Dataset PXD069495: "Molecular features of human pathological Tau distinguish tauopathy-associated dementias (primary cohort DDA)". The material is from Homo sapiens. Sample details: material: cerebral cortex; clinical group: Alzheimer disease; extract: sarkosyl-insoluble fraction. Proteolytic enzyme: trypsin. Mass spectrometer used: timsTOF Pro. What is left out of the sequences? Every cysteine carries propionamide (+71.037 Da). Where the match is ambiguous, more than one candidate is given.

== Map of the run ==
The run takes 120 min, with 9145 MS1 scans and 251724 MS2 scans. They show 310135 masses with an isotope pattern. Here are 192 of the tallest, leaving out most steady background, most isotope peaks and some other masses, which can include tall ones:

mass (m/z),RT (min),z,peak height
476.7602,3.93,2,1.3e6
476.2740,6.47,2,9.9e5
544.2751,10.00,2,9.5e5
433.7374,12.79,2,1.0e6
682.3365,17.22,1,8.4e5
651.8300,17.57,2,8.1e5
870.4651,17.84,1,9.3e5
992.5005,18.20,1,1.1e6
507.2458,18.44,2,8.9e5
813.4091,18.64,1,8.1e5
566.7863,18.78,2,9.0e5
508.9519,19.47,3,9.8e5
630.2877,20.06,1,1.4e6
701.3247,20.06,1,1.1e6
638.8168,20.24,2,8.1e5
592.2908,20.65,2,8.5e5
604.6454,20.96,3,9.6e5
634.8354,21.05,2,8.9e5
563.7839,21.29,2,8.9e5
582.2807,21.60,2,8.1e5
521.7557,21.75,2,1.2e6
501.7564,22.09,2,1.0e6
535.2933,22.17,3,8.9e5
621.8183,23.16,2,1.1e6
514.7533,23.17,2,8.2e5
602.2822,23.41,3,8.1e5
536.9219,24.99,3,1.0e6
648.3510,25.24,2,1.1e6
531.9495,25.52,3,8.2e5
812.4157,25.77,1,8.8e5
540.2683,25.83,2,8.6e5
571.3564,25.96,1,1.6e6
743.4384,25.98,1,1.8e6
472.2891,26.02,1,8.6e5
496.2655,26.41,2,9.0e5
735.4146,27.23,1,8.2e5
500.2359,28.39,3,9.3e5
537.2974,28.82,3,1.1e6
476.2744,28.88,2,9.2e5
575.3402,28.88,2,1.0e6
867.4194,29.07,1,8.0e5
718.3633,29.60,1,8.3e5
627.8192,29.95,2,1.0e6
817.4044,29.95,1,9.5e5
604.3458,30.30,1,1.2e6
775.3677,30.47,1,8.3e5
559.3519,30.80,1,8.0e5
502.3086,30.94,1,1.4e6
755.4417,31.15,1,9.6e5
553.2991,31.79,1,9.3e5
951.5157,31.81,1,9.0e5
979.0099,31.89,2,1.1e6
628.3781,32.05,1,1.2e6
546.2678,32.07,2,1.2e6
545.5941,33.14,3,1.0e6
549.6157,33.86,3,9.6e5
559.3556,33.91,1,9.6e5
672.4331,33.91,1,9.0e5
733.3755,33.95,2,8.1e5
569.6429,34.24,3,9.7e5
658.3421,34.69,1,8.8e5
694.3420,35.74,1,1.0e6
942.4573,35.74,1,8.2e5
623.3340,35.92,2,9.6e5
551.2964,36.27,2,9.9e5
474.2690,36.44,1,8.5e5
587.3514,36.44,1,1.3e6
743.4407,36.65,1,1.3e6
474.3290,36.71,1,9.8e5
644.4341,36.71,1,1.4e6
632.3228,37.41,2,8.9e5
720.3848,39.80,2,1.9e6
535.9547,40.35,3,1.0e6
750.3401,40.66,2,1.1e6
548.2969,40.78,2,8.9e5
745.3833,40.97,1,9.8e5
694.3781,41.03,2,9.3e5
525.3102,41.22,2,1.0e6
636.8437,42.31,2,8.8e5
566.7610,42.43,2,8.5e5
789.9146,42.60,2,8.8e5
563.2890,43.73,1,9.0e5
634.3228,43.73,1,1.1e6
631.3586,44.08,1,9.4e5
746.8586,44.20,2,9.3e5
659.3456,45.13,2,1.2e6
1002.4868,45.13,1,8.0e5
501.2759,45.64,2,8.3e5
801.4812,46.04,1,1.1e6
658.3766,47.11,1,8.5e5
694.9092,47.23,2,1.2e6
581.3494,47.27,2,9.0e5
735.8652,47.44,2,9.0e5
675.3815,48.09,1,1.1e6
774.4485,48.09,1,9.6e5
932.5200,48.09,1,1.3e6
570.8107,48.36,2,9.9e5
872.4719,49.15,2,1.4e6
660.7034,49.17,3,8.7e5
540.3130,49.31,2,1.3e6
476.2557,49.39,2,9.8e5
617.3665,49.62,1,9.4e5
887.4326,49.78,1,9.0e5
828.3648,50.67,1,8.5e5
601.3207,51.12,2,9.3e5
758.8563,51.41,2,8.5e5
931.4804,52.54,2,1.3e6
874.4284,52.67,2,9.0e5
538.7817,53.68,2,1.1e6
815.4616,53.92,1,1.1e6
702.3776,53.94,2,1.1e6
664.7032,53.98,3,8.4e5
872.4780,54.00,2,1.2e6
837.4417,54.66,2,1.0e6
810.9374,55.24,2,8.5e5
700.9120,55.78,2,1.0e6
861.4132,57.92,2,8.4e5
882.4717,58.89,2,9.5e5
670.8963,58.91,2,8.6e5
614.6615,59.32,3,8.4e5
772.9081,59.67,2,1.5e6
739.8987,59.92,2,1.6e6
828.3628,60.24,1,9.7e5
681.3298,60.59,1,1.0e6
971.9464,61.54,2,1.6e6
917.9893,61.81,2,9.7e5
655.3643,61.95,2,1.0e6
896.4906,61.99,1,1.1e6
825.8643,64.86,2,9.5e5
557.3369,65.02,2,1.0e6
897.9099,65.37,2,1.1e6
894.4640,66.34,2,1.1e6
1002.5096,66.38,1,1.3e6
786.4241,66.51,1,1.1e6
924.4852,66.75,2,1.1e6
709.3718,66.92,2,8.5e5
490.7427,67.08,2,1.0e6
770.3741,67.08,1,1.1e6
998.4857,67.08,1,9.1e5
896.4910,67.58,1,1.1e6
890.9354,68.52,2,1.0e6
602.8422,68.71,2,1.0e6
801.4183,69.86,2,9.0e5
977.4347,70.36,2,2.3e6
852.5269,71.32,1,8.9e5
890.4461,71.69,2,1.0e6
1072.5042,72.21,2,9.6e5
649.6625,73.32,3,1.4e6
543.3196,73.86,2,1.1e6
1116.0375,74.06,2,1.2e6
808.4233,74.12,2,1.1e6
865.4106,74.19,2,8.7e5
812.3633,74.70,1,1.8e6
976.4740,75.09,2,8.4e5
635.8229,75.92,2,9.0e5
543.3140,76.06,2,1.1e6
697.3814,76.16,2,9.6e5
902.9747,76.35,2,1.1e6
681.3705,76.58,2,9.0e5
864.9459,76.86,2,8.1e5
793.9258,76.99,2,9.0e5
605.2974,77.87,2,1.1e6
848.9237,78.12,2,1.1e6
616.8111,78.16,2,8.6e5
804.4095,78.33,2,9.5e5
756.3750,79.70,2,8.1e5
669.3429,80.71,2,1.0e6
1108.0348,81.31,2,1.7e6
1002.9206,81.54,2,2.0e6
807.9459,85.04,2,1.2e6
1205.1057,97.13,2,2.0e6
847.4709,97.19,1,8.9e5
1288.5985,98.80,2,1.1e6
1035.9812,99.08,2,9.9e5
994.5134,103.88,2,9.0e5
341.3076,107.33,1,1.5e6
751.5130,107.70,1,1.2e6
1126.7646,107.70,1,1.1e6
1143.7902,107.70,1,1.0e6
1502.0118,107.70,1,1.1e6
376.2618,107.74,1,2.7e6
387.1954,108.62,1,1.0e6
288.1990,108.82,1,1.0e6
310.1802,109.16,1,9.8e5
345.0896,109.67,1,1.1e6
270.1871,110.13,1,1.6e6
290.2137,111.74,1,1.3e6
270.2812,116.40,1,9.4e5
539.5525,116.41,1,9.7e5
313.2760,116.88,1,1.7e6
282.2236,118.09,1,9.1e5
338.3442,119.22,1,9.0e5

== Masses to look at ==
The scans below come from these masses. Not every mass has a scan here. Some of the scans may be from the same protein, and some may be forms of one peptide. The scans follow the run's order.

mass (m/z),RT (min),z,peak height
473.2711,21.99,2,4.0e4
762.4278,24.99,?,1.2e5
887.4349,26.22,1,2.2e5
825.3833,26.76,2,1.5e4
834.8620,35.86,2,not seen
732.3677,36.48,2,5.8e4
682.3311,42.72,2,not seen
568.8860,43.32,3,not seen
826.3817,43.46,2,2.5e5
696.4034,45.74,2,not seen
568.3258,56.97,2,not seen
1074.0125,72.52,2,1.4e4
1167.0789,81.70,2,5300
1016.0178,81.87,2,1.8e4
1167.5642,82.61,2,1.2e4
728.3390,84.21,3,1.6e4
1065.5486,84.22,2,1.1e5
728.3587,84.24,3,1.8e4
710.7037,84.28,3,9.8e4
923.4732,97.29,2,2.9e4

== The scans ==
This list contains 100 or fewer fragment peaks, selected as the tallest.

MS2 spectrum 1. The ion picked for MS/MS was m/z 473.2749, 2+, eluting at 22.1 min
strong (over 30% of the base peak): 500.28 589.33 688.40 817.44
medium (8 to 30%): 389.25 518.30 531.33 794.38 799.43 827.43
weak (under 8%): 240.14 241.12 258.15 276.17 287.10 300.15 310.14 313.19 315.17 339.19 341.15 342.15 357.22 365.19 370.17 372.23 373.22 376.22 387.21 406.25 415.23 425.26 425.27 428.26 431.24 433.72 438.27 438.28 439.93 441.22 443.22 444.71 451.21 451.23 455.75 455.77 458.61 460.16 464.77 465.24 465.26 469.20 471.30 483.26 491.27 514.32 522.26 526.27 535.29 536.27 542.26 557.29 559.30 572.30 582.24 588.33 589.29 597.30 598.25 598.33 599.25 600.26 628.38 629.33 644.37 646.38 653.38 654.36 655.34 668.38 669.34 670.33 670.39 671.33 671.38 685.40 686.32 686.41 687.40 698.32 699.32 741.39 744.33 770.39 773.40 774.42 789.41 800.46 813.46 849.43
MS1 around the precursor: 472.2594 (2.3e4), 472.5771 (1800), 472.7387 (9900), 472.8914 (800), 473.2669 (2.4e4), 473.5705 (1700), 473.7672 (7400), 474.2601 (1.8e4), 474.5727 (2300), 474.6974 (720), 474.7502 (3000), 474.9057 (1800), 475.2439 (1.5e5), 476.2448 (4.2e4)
Potential peptides:
  KEVAELTR	firm, 99%
Protein: Spectrin beta chain, non-erythrocytic 1 (SPTBN1, Q01082)
Ions assigned: 240.14 b2-H2O | 241.12 b2-NH3 | 258.15 b2 | 276.17 y2 | 300.15 int(EVA) | 357.22 b3 | 372.23 y3-NH3 | 389.25 y3 | 428.26 b4 | 464.77 p-NH3²⁺ | 500.28 y4-H2O | 518.30 y4 | 557.29 b5 | 572.30 y5-NH3 | 589.33 y5 | 670.39 b6 | 671.38 y6-NH3 | 688.40 y6 | 799.43 y7-H2O | 817.44 y7

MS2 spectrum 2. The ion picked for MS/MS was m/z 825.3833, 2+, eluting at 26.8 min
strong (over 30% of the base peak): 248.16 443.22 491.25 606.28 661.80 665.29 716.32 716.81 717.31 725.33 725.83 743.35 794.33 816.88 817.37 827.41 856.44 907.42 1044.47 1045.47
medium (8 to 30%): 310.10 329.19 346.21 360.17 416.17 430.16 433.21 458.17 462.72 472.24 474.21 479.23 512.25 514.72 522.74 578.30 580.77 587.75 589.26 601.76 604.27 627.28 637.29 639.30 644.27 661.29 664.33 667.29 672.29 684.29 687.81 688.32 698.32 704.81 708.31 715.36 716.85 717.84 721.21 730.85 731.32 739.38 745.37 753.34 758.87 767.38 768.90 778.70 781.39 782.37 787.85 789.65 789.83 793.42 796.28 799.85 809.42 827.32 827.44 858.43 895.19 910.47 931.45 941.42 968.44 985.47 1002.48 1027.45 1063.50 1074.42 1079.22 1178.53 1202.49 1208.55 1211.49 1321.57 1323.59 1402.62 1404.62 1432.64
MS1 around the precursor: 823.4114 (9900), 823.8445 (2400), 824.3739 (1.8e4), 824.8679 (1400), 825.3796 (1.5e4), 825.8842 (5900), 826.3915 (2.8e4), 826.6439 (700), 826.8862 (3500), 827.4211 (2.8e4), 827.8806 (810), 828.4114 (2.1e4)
Potential peptides:
  SIQNYHLECNETK	firm, 99%
Protein: Spectrin beta chain, non-erythrocytic 1 (SPTBN1, Q01082)
Ions assigned: 248.16 y2 | 443.22 b4 | 474.21 y4-NH3 | 491.25 y4 | 522.74 y8²⁺ | 578.30 a5 | 589.26 b5-NH3 | 604.27 y9²⁺ | 606.28 b5 | 637.29 b10²⁺ | 661.29 y10²⁺ | 665.29 y5 | 715.36 a6 | 716.32 y11-H2O²⁺ | 716.81 y11-NH3²⁺ | 725.33 y11²⁺ | 743.35 b6 | 794.33 y6 | 816.88 p-NH3²⁺ | 856.44 b7 | 907.42 y7 | 968.44 b8-NH3 | 985.47 b8 | 1027.45 y8-NH3 | 1044.47 y8 | 1045.47 y8 isotope | 1321.57 y10 | 1402.62 b11 | 1432.64 y11-NH3

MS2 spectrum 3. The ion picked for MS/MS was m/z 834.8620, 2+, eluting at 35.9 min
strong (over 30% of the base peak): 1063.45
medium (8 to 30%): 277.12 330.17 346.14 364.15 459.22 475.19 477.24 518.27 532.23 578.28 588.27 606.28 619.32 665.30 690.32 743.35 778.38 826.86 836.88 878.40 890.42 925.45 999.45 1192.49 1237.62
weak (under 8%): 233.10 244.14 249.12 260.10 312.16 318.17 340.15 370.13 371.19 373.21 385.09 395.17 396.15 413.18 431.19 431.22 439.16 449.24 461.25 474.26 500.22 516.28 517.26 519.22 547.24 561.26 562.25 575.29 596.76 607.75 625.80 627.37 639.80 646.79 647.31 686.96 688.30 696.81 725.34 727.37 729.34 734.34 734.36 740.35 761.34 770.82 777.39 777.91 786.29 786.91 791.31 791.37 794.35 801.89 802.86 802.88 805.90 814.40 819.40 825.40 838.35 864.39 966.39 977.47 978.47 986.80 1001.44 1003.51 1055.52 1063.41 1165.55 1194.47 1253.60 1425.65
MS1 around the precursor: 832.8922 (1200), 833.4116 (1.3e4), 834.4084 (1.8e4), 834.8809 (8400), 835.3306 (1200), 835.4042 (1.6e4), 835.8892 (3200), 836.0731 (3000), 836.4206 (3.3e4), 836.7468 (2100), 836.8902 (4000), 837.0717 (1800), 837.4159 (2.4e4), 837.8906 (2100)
Potential peptides:
  FESLEPEM[Oxidation]N[Deamidated]NQASR	good, 90%
  FESLEPEM[Oxidation]NN[Deamidated]QASR	speculative, 5%
Positional isomers that this scan does not fully resolve.
Protein: Spectrin beta chain, non-erythrocytic 1 (SPTBN1, Q01082)
Ions assigned, taking the likeliest candidate: 244.14 y2-H2O | 249.12 a2 | 277.12 b2 | 312.16 int(ESL-H2O) | 330.17 int(ESL) | 346.14 b3-H2O | 364.15 b3 | 459.22 b4-H2O | 461.25 y4 | 475.19 y8-NH3²⁺ | 477.24 b4 | 532.23 y9²⁺ | 575.29 y5 | 578.28 a5 | 588.27 b5-H2O | 606.28 b5 | 688.30 y12-NH3²⁺ | 690.32 y6 | 696.81 y12²⁺ | 761.34 y13²⁺ | 966.39 y8 | 999.45 y9-CH4SO | 1063.45 y9 | 1192.49 y10

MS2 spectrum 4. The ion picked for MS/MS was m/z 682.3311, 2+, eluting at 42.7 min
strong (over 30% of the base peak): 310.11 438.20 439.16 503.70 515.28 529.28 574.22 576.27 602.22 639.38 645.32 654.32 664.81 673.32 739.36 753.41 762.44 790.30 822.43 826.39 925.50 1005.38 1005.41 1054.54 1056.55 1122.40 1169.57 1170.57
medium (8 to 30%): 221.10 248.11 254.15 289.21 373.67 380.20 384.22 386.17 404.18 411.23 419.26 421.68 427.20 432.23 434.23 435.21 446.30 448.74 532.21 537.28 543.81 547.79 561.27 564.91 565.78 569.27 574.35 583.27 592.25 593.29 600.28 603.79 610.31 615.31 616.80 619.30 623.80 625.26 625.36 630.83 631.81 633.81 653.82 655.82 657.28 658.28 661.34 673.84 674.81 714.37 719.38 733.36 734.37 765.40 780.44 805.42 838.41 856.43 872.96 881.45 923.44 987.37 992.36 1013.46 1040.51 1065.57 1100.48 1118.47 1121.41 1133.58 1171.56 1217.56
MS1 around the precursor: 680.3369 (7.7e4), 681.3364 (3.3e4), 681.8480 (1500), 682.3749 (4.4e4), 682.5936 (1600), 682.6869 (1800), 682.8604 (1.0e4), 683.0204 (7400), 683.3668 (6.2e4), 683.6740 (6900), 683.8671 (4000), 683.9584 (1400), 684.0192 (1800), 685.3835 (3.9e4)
Potential peptides:
  GHDEYSTQSLVK	firm, 99%
Protein: Spectrin beta chain, non-erythrocytic 1 (SPTBN1, Q01082)
Ions assigned: 310.11 b3 | 404.18 int(STQS) | 439.16 b4 | 446.30 y4 | 574.22 a5 | 574.35 y5 | 576.27 y10-H2O²⁺ | 600.28 b11-H2O²⁺ | 602.22 b5 | 645.32 y11-NH3²⁺ | 653.82 y11²⁺ | 673.32 p-H2O²⁺ | 762.44 y7 | 790.30 b7 | 925.50 y8 | 987.37 b9-H2O | 1005.38 b9 | 1054.54 y9 | 1100.48 b10-H2O | 1118.47 b10 | 1169.57 y10 | 1170.57 y10 isotope | 1217.56 b11

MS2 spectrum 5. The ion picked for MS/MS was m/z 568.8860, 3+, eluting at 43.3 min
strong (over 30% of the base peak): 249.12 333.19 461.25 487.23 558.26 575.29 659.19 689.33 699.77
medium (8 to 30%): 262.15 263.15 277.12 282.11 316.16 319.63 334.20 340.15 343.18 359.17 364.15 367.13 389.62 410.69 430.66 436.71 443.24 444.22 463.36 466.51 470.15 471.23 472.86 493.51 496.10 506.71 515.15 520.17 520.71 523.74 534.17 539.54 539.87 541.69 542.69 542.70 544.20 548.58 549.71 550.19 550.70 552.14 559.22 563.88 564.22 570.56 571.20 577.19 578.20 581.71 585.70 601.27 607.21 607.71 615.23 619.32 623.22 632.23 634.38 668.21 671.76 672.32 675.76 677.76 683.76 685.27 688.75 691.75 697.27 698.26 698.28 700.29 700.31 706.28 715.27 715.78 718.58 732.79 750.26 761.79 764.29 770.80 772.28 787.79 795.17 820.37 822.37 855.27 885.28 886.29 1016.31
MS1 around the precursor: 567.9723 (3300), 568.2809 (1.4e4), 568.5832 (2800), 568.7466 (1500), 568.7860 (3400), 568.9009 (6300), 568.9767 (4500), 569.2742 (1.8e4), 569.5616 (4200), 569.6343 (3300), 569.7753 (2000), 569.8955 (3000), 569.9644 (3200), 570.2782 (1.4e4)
Relative to scan 3, this peptide measures about 35.93 Da heavier. The peaks in common include that scan's b2, b3, y4 and y5.
Potential peptides:
  FESLEPEMNNQASR, carrying an iron(III) ion in place of three protons (+52.911 Da) at an undetermined site	good, 90%
Protein: Spectrin beta chain, non-erythrocytic 1 (SPTBN1, Q01082)
Ions assigned: 249.12 a2 | 262.15 y2 | 277.12 b2 | 316.16 y3-NH3 | 333.19 y3 | 364.15 b3 | 410.69 y7²⁺ | 443.24 y4-H2O | 444.22 y4-NH3 | 461.25 y4 | 523.74 y9²⁺ | 558.26 y5-NH3 | 575.29 y5 | 659.19 b5 | 672.32 y6-NH3 | 689.33 y6 | 820.37 y7 | 885.28 b7 | 1016.31 b8

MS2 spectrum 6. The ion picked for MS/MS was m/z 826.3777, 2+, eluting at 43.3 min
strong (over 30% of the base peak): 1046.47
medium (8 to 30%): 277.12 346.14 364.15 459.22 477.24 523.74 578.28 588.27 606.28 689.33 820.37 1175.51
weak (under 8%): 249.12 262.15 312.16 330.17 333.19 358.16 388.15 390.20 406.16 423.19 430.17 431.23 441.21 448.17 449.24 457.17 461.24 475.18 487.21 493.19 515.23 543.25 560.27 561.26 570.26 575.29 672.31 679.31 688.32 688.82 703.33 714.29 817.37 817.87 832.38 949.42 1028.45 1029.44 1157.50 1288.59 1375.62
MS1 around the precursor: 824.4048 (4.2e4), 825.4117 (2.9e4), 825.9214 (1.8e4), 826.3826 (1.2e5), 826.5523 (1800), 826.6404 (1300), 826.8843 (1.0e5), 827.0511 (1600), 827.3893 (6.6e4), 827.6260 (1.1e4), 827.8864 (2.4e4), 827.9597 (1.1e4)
Against scan 5, this peptide measures about 52.90 Da lighter. Recurring here: that scan's b3, y2, y3, y4, y5, y6, y7 and y9²⁺. Shifted by that mass: scan 5's b7 to 832.38.
Potential peptides:
  FESLEPEMNNQASR	firm, 99%
Protein: Spectrin beta chain, non-erythrocytic 1 (SPTBN1, Q01082)
Ions assigned: 249.12 a2 | 262.15 y2 | 277.12 b2 | 312.16 int(ESL-H2O) | 330.17 int(ESL) | 333.19 y3 | 346.14 b3-H2O | 364.15 b3 | 449.24 a4 | 459.22 b4-H2O | 461.24 y4 | 477.24 b4 | 515.23 y9-NH3²⁺ | 523.74 y9²⁺ | 575.29 y5 | 578.28 a5 | 588.27 y10²⁺ | 606.28 b5 | 672.31 y6-NH3 | 679.31 y12-H2O²⁺ | 688.32 y12²⁺ | 688.82 y12²⁺ isotope | 689.33 y6 | 703.33 b6 | 714.29 int(PEMNNQ) | 817.37 p-H2O²⁺ | 817.87 p-NH3²⁺ | 820.37 y7 | 832.38 b7 | 949.42 y8 | 1028.45 y9-H2O | 1029.44 y9-NH3 | 1046.47 y9 | 1157.50 y10-H2O | 1175.51 y10 | 1288.59 y11 | 1375.62 y12

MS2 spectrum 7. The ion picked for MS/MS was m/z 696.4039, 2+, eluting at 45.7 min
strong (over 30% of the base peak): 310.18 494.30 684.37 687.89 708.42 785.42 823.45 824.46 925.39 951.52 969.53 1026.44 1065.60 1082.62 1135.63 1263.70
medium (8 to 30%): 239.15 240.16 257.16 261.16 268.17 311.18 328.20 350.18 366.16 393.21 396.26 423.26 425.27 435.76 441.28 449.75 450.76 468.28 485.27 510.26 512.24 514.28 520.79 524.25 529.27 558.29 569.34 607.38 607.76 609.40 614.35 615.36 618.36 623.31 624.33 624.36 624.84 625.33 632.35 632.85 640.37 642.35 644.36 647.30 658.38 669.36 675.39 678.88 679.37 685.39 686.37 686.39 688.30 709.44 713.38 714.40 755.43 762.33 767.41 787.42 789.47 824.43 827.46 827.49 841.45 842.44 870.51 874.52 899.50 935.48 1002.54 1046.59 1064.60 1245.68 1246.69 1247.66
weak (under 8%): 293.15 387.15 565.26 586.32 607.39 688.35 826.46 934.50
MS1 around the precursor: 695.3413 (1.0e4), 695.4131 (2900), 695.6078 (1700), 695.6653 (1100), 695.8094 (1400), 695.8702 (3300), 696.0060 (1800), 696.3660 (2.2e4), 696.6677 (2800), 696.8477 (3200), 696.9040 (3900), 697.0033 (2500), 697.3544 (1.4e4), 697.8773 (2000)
Potential peptides:
  KQALQDTLALYK	firm, 99%
Protein: Spectrin beta chain, non-erythrocytic 1 (SPTBN1, Q01082)
Ions assigned: 239.15 b2-H2O | 257.16 b2 | 293.15 y2-NH3 | 310.18 y2 | 311.18 b3-NH3 | 328.20 b3 | 393.21 b7²⁺ | 423.26 y3 | 441.28 b4 | 449.75 b8²⁺ | 485.27 b9²⁺ | 494.30 y4 | 569.34 b5 | 607.38 y5 | 614.35 b11-H2O²⁺ | 632.35 y11²⁺ | 684.37 b6 | 687.89 p-NH3²⁺ | 708.42 y6 | 767.41 b7-H2O | 785.42 b7 | 823.45 y7 | 824.46 y7 isotope | 934.50 y8-NH3 | 951.52 y8 | 969.53 b9 | 1046.59 y9-H2O | 1064.60 y9 | 1065.60 b10-NH3 | 1082.62 b10 | 1135.63 y10 | 1245.68 b11 | 1246.69 y11-NH3 | 1263.70 y11

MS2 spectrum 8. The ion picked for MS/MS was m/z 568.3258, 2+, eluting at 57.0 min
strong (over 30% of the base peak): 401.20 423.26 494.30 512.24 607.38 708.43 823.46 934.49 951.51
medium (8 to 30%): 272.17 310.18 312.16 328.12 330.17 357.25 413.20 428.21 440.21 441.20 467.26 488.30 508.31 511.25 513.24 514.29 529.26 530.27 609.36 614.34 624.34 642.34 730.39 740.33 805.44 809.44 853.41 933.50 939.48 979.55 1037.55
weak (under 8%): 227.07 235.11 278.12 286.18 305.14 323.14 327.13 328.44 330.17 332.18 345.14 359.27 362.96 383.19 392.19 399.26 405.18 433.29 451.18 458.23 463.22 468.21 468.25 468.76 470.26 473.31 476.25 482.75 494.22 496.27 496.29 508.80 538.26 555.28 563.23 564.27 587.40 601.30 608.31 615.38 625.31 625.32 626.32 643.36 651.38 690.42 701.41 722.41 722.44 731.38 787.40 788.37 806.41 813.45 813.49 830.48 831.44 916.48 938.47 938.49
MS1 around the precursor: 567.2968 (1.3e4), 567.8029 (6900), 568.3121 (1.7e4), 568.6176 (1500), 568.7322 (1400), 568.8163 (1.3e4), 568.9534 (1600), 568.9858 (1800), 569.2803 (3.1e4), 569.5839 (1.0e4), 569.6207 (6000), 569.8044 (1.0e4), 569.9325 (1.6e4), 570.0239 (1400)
Against scan 7, this peptide measures about 256.16 Da lighter. The peaks in common include that scan's y2, y3, y4, y5, y6, y7 and y8. Shifted by that mass: scan 7's b6 to 428.21 (b4 here), b7 to 529.26 (b5 here).
Potential peptides:
  ALQDTLALYK	firm, 99%
Protein: Spectrin beta chain, non-erythrocytic 1 (SPTBN1, Q01082)
Ions assigned: 286.18 int(TLA) | 310.18 y2 | 312.16 int(DTL-H2O) | 327.13 int(QDT-H2O) | 330.17 int(DTL) | 345.14 int(QDT) | 399.26 int(TLAL) | 401.20 int(DTLA) | 423.26 y3 | 428.21 b4 | 467.26 y8-H2O²⁺ | 476.25 y8²⁺ | 494.30 y4 | 511.25 b5-H2O | 512.24 b5-NH3 | 529.26 b5 | 607.38 y5 | 624.34 b6-H2O | 625.32 b6-NH3 | 642.34 b6 | 690.42 y6-H2O | 708.43 y6 | 805.44 y7-H2O | 809.44 b8-NH3 | 823.46 y7 | 933.50 y8-H2O | 934.49 y8-NH3 | 951.51 y8

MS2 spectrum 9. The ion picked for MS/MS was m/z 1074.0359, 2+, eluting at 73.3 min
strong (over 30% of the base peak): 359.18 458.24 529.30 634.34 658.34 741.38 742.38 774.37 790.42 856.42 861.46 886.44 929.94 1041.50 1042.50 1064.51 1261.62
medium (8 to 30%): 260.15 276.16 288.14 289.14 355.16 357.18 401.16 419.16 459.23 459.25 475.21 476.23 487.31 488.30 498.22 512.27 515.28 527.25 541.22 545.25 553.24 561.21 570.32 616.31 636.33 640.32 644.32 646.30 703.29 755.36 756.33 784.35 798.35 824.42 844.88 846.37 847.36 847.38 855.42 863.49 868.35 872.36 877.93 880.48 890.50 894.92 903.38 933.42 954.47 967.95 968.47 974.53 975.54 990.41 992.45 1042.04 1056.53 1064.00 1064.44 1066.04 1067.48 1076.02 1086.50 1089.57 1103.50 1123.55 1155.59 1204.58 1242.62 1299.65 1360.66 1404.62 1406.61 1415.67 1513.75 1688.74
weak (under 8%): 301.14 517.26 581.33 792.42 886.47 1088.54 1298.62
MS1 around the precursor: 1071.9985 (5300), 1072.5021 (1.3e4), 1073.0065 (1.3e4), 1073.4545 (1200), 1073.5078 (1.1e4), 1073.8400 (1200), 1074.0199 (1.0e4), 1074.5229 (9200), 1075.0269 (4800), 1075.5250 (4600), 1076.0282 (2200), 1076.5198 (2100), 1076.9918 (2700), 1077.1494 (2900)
Potential peptides:
  VIESTQDLGN[Deamidated]DLAGVM[Oxidation]ALQR	firm, 98%
Protein: Spectrin beta chain, non-erythrocytic 1 (SPTBN1, Q01082)
Ions assigned: 357.18 int(QDL) | 401.16 int(DLGN[Deamidated]) | 487.31 y4 | 512.27 b5-H2O | 634.34 y5 | 640.32 b6-H2O | 658.34 b6 | 755.36 b7-H2O | 756.33 b7-NH3 | 790.42 y7 | 861.46 y8 | 886.44 b8 | 894.92 y17-NH3²⁺ | 967.95 y18²⁺ | 974.53 y9 | 1042.04 p-CH4SO²⁺ | 1089.57 y10 | 1204.58 y11 | 1261.62 y12 | 1513.75 b15

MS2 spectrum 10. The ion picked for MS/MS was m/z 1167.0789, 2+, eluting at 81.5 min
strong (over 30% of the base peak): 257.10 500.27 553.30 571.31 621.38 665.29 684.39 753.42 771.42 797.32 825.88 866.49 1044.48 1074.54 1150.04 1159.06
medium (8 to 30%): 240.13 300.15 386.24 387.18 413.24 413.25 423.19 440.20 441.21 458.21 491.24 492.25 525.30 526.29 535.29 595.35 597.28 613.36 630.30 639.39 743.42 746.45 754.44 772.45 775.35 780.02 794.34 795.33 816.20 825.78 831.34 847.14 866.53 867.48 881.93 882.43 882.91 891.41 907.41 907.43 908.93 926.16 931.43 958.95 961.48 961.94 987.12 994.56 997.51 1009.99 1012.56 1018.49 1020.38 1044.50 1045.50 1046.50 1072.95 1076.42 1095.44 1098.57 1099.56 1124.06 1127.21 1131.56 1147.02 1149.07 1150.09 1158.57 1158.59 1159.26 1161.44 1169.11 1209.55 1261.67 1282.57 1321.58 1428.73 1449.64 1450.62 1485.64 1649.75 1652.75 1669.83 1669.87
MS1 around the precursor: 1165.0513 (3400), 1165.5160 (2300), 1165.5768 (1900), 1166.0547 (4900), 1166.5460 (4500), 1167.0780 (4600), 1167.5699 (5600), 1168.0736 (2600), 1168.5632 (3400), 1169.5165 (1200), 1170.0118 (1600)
Relative to scan 2, the neutral mass is about 683.39 Da heavier. Shared peaks include that scan's y4, y5, y6, y7, y8 and y10.
Potential peptides:
  DALLSALSIQNYHLECNETK	firm, 99%
Protein: Spectrin beta chain, non-erythrocytic 1 (SPTBN1, Q01082)
Ions assigned: 300.15 b3 | 413.24 b4 | 491.24 y4 | 500.27 b5 | 553.30 b6-H2O | 571.31 b6 | 665.29 y5 | 684.39 b7 | 743.42 a8 | 753.42 b8-H2O | 771.42 b8 | 794.34 y6 | 866.49 b9-H2O | 881.93 y14²⁺ | 882.43 y14²⁺ isotope | 907.41 y7 | 908.93 y15-NH3²⁺ | 994.56 b10-H2O | 1012.56 b10 | 1044.48 y8 | 1158.57 p-NH3²⁺ | 1321.58 y10 | 1449.64 y11 | 1649.75 y13

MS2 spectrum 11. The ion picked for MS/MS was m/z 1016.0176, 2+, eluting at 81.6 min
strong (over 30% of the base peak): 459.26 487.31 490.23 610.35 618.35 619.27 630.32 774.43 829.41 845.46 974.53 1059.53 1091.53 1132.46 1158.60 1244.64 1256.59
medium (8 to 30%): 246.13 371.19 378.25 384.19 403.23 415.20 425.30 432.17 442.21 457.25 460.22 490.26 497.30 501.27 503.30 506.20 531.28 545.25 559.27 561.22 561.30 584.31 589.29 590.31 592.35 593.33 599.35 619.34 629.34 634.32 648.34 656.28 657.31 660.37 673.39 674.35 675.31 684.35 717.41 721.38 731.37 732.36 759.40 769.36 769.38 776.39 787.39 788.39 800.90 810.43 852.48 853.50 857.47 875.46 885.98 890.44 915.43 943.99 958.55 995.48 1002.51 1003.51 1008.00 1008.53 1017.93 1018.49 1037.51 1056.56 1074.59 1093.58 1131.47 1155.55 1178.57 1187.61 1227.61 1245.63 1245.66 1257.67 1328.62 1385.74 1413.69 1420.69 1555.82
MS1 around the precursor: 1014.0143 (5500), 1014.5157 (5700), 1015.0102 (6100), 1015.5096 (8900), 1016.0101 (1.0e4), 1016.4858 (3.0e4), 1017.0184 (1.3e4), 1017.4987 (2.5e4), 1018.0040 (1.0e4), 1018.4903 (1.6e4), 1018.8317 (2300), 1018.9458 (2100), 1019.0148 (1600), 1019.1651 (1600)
Potential peptides:
  IESTQDLGNDLAGVMALQR	firm, 99%
Protein: Spectrin beta chain, non-erythrocytic 1 (SPTBN1, Q01082)
Ions assigned: 531.28 a5 | 559.27 b5 | 618.35 y5 | 656.28 b6-H2O | 717.41 y6 | 769.36 b7-H2O | 774.43 y7 | 787.39 b7 | 800.90 y15²⁺ | 845.46 y8 | 958.55 y9 | 1056.56 y10-NH3 | 1187.61 y11 | 1227.61 y12-NH3 | 1244.64 y12 | 1413.69 b14

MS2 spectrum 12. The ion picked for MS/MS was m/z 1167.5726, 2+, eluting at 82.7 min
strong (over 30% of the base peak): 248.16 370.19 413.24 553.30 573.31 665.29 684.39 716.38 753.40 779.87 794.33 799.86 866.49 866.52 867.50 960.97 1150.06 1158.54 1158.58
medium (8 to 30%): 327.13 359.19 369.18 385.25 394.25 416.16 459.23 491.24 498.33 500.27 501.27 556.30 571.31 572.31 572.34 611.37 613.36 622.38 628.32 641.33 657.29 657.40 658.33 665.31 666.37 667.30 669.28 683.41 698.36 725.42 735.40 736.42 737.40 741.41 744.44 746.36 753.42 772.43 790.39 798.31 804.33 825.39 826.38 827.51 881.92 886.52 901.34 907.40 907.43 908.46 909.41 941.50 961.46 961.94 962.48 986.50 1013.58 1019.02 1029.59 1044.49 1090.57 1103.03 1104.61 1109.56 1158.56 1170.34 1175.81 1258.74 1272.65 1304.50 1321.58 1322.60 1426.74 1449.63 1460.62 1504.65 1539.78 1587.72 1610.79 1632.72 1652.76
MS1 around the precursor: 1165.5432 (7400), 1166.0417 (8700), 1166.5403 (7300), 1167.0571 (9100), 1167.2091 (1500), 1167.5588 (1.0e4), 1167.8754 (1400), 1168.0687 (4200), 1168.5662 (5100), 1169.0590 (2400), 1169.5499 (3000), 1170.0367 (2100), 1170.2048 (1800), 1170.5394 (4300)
Potential peptides:
  DALLSALSIQNYHLECNETK with an M+1 precursor	good, 90%
Protein: Spectrin beta chain, non-erythrocytic 1 (SPTBN1, Q01082)
Ions assigned: 248.16 y2 | 359.19 y3-H2O | 413.24 b4 | 491.24 y4 | 500.27 b5 | 501.27 b5 isotope | 553.30 b6-H2O | 571.31 b6 | 572.31 b6 isotope | 665.29 y5 | 666.37 b7-H2O | 684.39 b7 | 753.42 b8-H2O | 794.33 y6 | 825.39 y13²⁺ | 866.49 b9-H2O | 867.50 b9-H2O isotope | 881.92 y14²⁺ | 907.43 y7 | 908.46 y15-H2O²⁺ | 960.97 y16²⁺ | 1044.49 y8 | 1109.56 y19²⁺ | 1158.56 p-NH3²⁺ | 1272.65 b12-NH3 | 1321.58 y10 | 1322.60 y10 isotope | 1426.74 b13 | 1449.63 y11 | 1632.72 y13-NH3

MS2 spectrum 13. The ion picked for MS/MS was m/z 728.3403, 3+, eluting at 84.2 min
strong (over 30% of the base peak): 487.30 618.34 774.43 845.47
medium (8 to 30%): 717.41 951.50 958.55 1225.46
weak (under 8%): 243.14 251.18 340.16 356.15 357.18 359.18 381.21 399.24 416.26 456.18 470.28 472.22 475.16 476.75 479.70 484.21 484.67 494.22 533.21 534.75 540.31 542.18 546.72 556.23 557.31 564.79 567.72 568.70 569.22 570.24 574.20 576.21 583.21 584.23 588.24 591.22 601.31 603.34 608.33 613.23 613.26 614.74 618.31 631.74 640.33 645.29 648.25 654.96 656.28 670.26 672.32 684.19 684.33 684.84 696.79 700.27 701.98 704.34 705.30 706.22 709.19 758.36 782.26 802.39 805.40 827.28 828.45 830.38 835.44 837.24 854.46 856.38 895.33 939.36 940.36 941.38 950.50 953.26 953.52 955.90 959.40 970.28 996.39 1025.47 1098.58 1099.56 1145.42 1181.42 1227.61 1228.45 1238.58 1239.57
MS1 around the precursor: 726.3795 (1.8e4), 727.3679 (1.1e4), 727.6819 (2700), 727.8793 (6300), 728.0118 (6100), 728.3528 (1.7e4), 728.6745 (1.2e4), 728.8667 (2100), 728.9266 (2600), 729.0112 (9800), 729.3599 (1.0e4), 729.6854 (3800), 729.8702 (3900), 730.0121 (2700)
Potential peptides:
  VIESTQDLGNDLAGVMALQR with an iron(III) ion in place of three protons (+52.911 Da); the site is not settled	tentative, 40%
  another sequence or form	tentative, 60%
Protein: Spectrin beta chain, non-erythrocytic 1 (SPTBN1, Q01082), if the peptide is right
Ions assigned: 359.18 int(AGVM) | 399.24 y3-NH3 | 416.26 y3 | 470.28 y4-NH3 | 487.30 y4 | 601.31 y5-NH3 | 618.34 y5 | 717.41 y6 | 774.43 y7 | 828.45 y8-NH3 | 845.47 y8 | 939.36 b8 | 958.55 y9 | 996.39 b9 | 1225.46 b11 | 1227.61 y12-NH3

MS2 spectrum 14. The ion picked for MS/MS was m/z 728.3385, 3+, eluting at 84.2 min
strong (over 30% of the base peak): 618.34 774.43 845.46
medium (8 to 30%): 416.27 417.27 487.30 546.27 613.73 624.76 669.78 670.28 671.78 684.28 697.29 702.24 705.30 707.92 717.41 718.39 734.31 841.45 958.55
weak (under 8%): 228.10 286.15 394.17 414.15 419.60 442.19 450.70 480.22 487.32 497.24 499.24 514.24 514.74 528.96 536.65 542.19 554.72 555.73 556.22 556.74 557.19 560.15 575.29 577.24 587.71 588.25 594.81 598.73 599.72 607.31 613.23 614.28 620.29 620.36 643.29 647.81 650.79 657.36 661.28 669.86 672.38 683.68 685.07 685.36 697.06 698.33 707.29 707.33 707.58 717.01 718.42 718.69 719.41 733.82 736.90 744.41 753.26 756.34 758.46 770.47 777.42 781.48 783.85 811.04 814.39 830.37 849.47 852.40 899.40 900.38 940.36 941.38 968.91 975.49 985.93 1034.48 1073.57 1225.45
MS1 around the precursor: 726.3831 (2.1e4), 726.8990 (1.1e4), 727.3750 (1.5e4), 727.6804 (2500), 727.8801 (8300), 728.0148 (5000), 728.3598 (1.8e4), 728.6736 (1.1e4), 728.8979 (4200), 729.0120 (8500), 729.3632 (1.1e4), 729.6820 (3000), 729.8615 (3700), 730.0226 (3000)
Potential peptides:
  VIESTQDLGNDLAGVMALQR, carrying an iron(III) ion in place of three protons (+52.911 Da) at an undetermined site	tentative, 40%
  another sequence or form	tentative, 60%
Protein: Spectrin beta chain, non-erythrocytic 1 (SPTBN1, Q01082), if the peptide is right
Ions assigned: 286.15 y2-NH3 | 416.27 y3 | 487.30 y4 | 618.34 y5 | 717.41 y6 | 774.43 y7 | 845.46 y8 | 958.55 y9 | 985.93 y18²⁺ | 1073.57 y10 | 1225.45 b11

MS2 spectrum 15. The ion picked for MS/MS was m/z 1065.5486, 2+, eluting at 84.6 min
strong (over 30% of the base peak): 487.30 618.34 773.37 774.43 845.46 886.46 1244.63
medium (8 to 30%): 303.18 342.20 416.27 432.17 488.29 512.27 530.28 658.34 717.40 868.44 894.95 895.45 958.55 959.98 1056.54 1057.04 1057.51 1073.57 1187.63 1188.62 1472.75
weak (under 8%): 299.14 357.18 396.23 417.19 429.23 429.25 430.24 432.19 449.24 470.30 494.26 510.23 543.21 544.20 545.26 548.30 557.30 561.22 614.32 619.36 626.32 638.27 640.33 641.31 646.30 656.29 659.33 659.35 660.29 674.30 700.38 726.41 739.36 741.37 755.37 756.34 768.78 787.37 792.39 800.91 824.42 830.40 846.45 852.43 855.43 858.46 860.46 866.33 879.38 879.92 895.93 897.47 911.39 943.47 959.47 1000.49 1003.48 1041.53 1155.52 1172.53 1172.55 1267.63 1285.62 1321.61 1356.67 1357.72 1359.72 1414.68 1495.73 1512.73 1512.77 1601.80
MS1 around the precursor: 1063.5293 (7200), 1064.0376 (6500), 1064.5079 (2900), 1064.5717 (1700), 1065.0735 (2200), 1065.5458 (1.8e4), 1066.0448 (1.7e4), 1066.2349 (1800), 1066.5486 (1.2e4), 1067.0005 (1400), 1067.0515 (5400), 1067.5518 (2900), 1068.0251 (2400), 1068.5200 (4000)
Compared with scan 11, this peptide measures about 99.06 Da heavier. Recurring here: that scan's y5, y6, y7, y8, y9, y11, y12 and y15²⁺. Moved by the same mass: scan 11's b5 to 658.34 (b6 here), b7 to 886.46 (b8 here), b14 to 1512.77 (b15 here).
Potential peptides:
  VIESTQDLGNDLAGVMALQR	firm, 99%
Protein: Spectrin beta chain, non-erythrocytic 1 (SPTBN1, Q01082)
Ions assigned: 303.18 y2 | 342.20 b3 | 416.27 y3 | 429.23 b4 | 432.17 int(STQD) | 487.30 y4 | 512.27 b5-H2O | 530.28 b5 | 614.32 y12-NH3²⁺ | 618.34 y5 | 640.33 b6-H2O | 641.31 b6-NH3 | 658.34 b6 | 700.38 y6-NH3 | 717.40 y6 | 755.37 b7-H2O | 756.34 b7-NH3 | 773.37 b7 | 774.43 y7 | 792.39 y15-NH3²⁺ | 800.91 y15²⁺ | 845.46 y8 | 858.46 a8 | 868.44 b8-H2O | 886.46 b8 | 894.95 y17²⁺ | 895.45 y17²⁺ isotope | 943.47 b9 | 958.55 y9 | 959.47 y18²⁺ | 959.98 y18²⁺ isotope | 1056.54 p-H2O²⁺ | 1057.04 p-NH3²⁺ | 1057.51 b10 | 1073.57 y10 | 1155.52 b11-NH3 | 1172.53 b11 | 1187.63 y11 | 1244.63 y12 | 1267.63 b12-H2O | 1285.62 b12 | 1356.67 b13 | 1357.72 y13 | 1472.75 y14 | 1495.73 b15-NH3 | 1512.77 b15

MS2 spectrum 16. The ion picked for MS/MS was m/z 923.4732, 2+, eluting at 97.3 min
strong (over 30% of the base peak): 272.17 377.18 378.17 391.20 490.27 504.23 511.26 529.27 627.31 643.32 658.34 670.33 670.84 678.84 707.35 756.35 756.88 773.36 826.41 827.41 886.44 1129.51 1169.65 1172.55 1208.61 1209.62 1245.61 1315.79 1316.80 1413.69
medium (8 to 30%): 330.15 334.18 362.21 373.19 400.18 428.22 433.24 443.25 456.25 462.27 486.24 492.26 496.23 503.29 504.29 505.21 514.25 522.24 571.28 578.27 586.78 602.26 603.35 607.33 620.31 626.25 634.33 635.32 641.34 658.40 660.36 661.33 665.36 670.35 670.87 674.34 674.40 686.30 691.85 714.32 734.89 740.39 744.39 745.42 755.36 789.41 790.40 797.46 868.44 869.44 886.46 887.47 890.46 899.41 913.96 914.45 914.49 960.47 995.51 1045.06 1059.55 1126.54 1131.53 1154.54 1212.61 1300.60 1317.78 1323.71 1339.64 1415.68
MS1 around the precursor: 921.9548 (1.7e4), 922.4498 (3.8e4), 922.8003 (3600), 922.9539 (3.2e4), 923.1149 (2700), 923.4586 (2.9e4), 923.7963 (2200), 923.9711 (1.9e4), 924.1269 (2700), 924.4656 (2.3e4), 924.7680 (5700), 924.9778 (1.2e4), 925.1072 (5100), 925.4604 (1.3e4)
Relative to scan 15, this peptide measures about 284.15 Da lighter. Recurring here: scan 15's b6, b7, b8 and b11. Shifted by that mass: that scan's y5 to 334.18 (y3 here), y6 to 433.24 (y4 here), y7 to 490.27 (y5 here), y9 to 674.40 (y7 here), y10 to 789.41 (y8 here).
Potential peptides:
  VIESTQDLGNDLAGVMAL	good, 90%
Protein: Spectrin beta chain, non-erythrocytic 1 (SPTBN1, Q01082)
Ions assigned: 334.18 y3 | 433.24 y4 | 490.27 y5 | 658.34 b6 | 674.40 y7 | 755.36 b7-H2O | 756.35 b7-NH3 | 773.36 b7 | 789.41 y8 | 868.44 b8-H2O | 869.44 b8-NH3 | 886.44 b8 | 914.45 p-H2O²⁺ | 960.47 y10 | 1154.54 b11-H2O | 1172.55 b11 | 1339.64 b13-NH3 | 1413.69 b14

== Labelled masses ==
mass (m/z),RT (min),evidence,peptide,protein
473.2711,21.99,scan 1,KEVAELTR,SPTBN1
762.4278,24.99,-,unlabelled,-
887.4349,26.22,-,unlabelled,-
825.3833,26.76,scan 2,SIQNYHLECNETK,SPTBN1
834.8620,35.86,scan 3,FESLEPEM[Oxidation]N[Deamidated]NQASR (site uncertain),SPTBN1
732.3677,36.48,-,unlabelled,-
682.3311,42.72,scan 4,GHDEYSTQSLVK,SPTBN1
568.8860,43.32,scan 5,"FESLEPEMNNQASR plus an iron(III) ion in place of three protons (+52.911 Da), site not determined",SPTBN1
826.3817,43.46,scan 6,FESLEPEMNNQASR,SPTBN1
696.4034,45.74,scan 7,KQALQDTLALYK,SPTBN1
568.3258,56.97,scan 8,ALQDTLALYK,SPTBN1
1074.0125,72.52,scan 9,VIESTQDLGN[Deamidated]DLAGVM[Oxidation]ALQR,SPTBN1
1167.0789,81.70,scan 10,DALLSALSIQNYHLECNETK,SPTBN1
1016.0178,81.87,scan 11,IESTQDLGNDLAGVMALQR,SPTBN1
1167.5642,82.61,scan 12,DALLSALSIQNYHLECNETK with an M+1 precursor,SPTBN1
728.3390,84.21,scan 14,VIESTQDLGNDLAGVMALQR with an iron(III) ion in place of three protons (+52.911 Da); the site is not settled (only a guess),"SPTBN1, if the peptide is right"
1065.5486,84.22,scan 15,VIESTQDLGNDLAGVMALQR,SPTBN1
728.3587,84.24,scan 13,VIESTQDLGNDLAGVMALQR with an iron(III) ion in place of three protons (+52.911 Da) (unlocalised) (only a guess),"SPTBN1, if the peptide is right"
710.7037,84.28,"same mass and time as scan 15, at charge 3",VIESTQDLGNDLAGVMALQR,SPTBN1
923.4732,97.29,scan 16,VIESTQDLGNDLAGVMAL,SPTBN1

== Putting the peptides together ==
- Scans 1, 2, 3, 4, 5, 6, 7, 8, 9, 10, 11, 12, 15 and 16: 10 peptides of Spectrin beta chain, non-erythrocytic 1 (SPTBN1, Q01082). These scans cover residues 773-784, 832-839, 842-853, 891-904, 949-968 and 977-996 of its 2364 residues. Scans 13 and 14 may belong here too.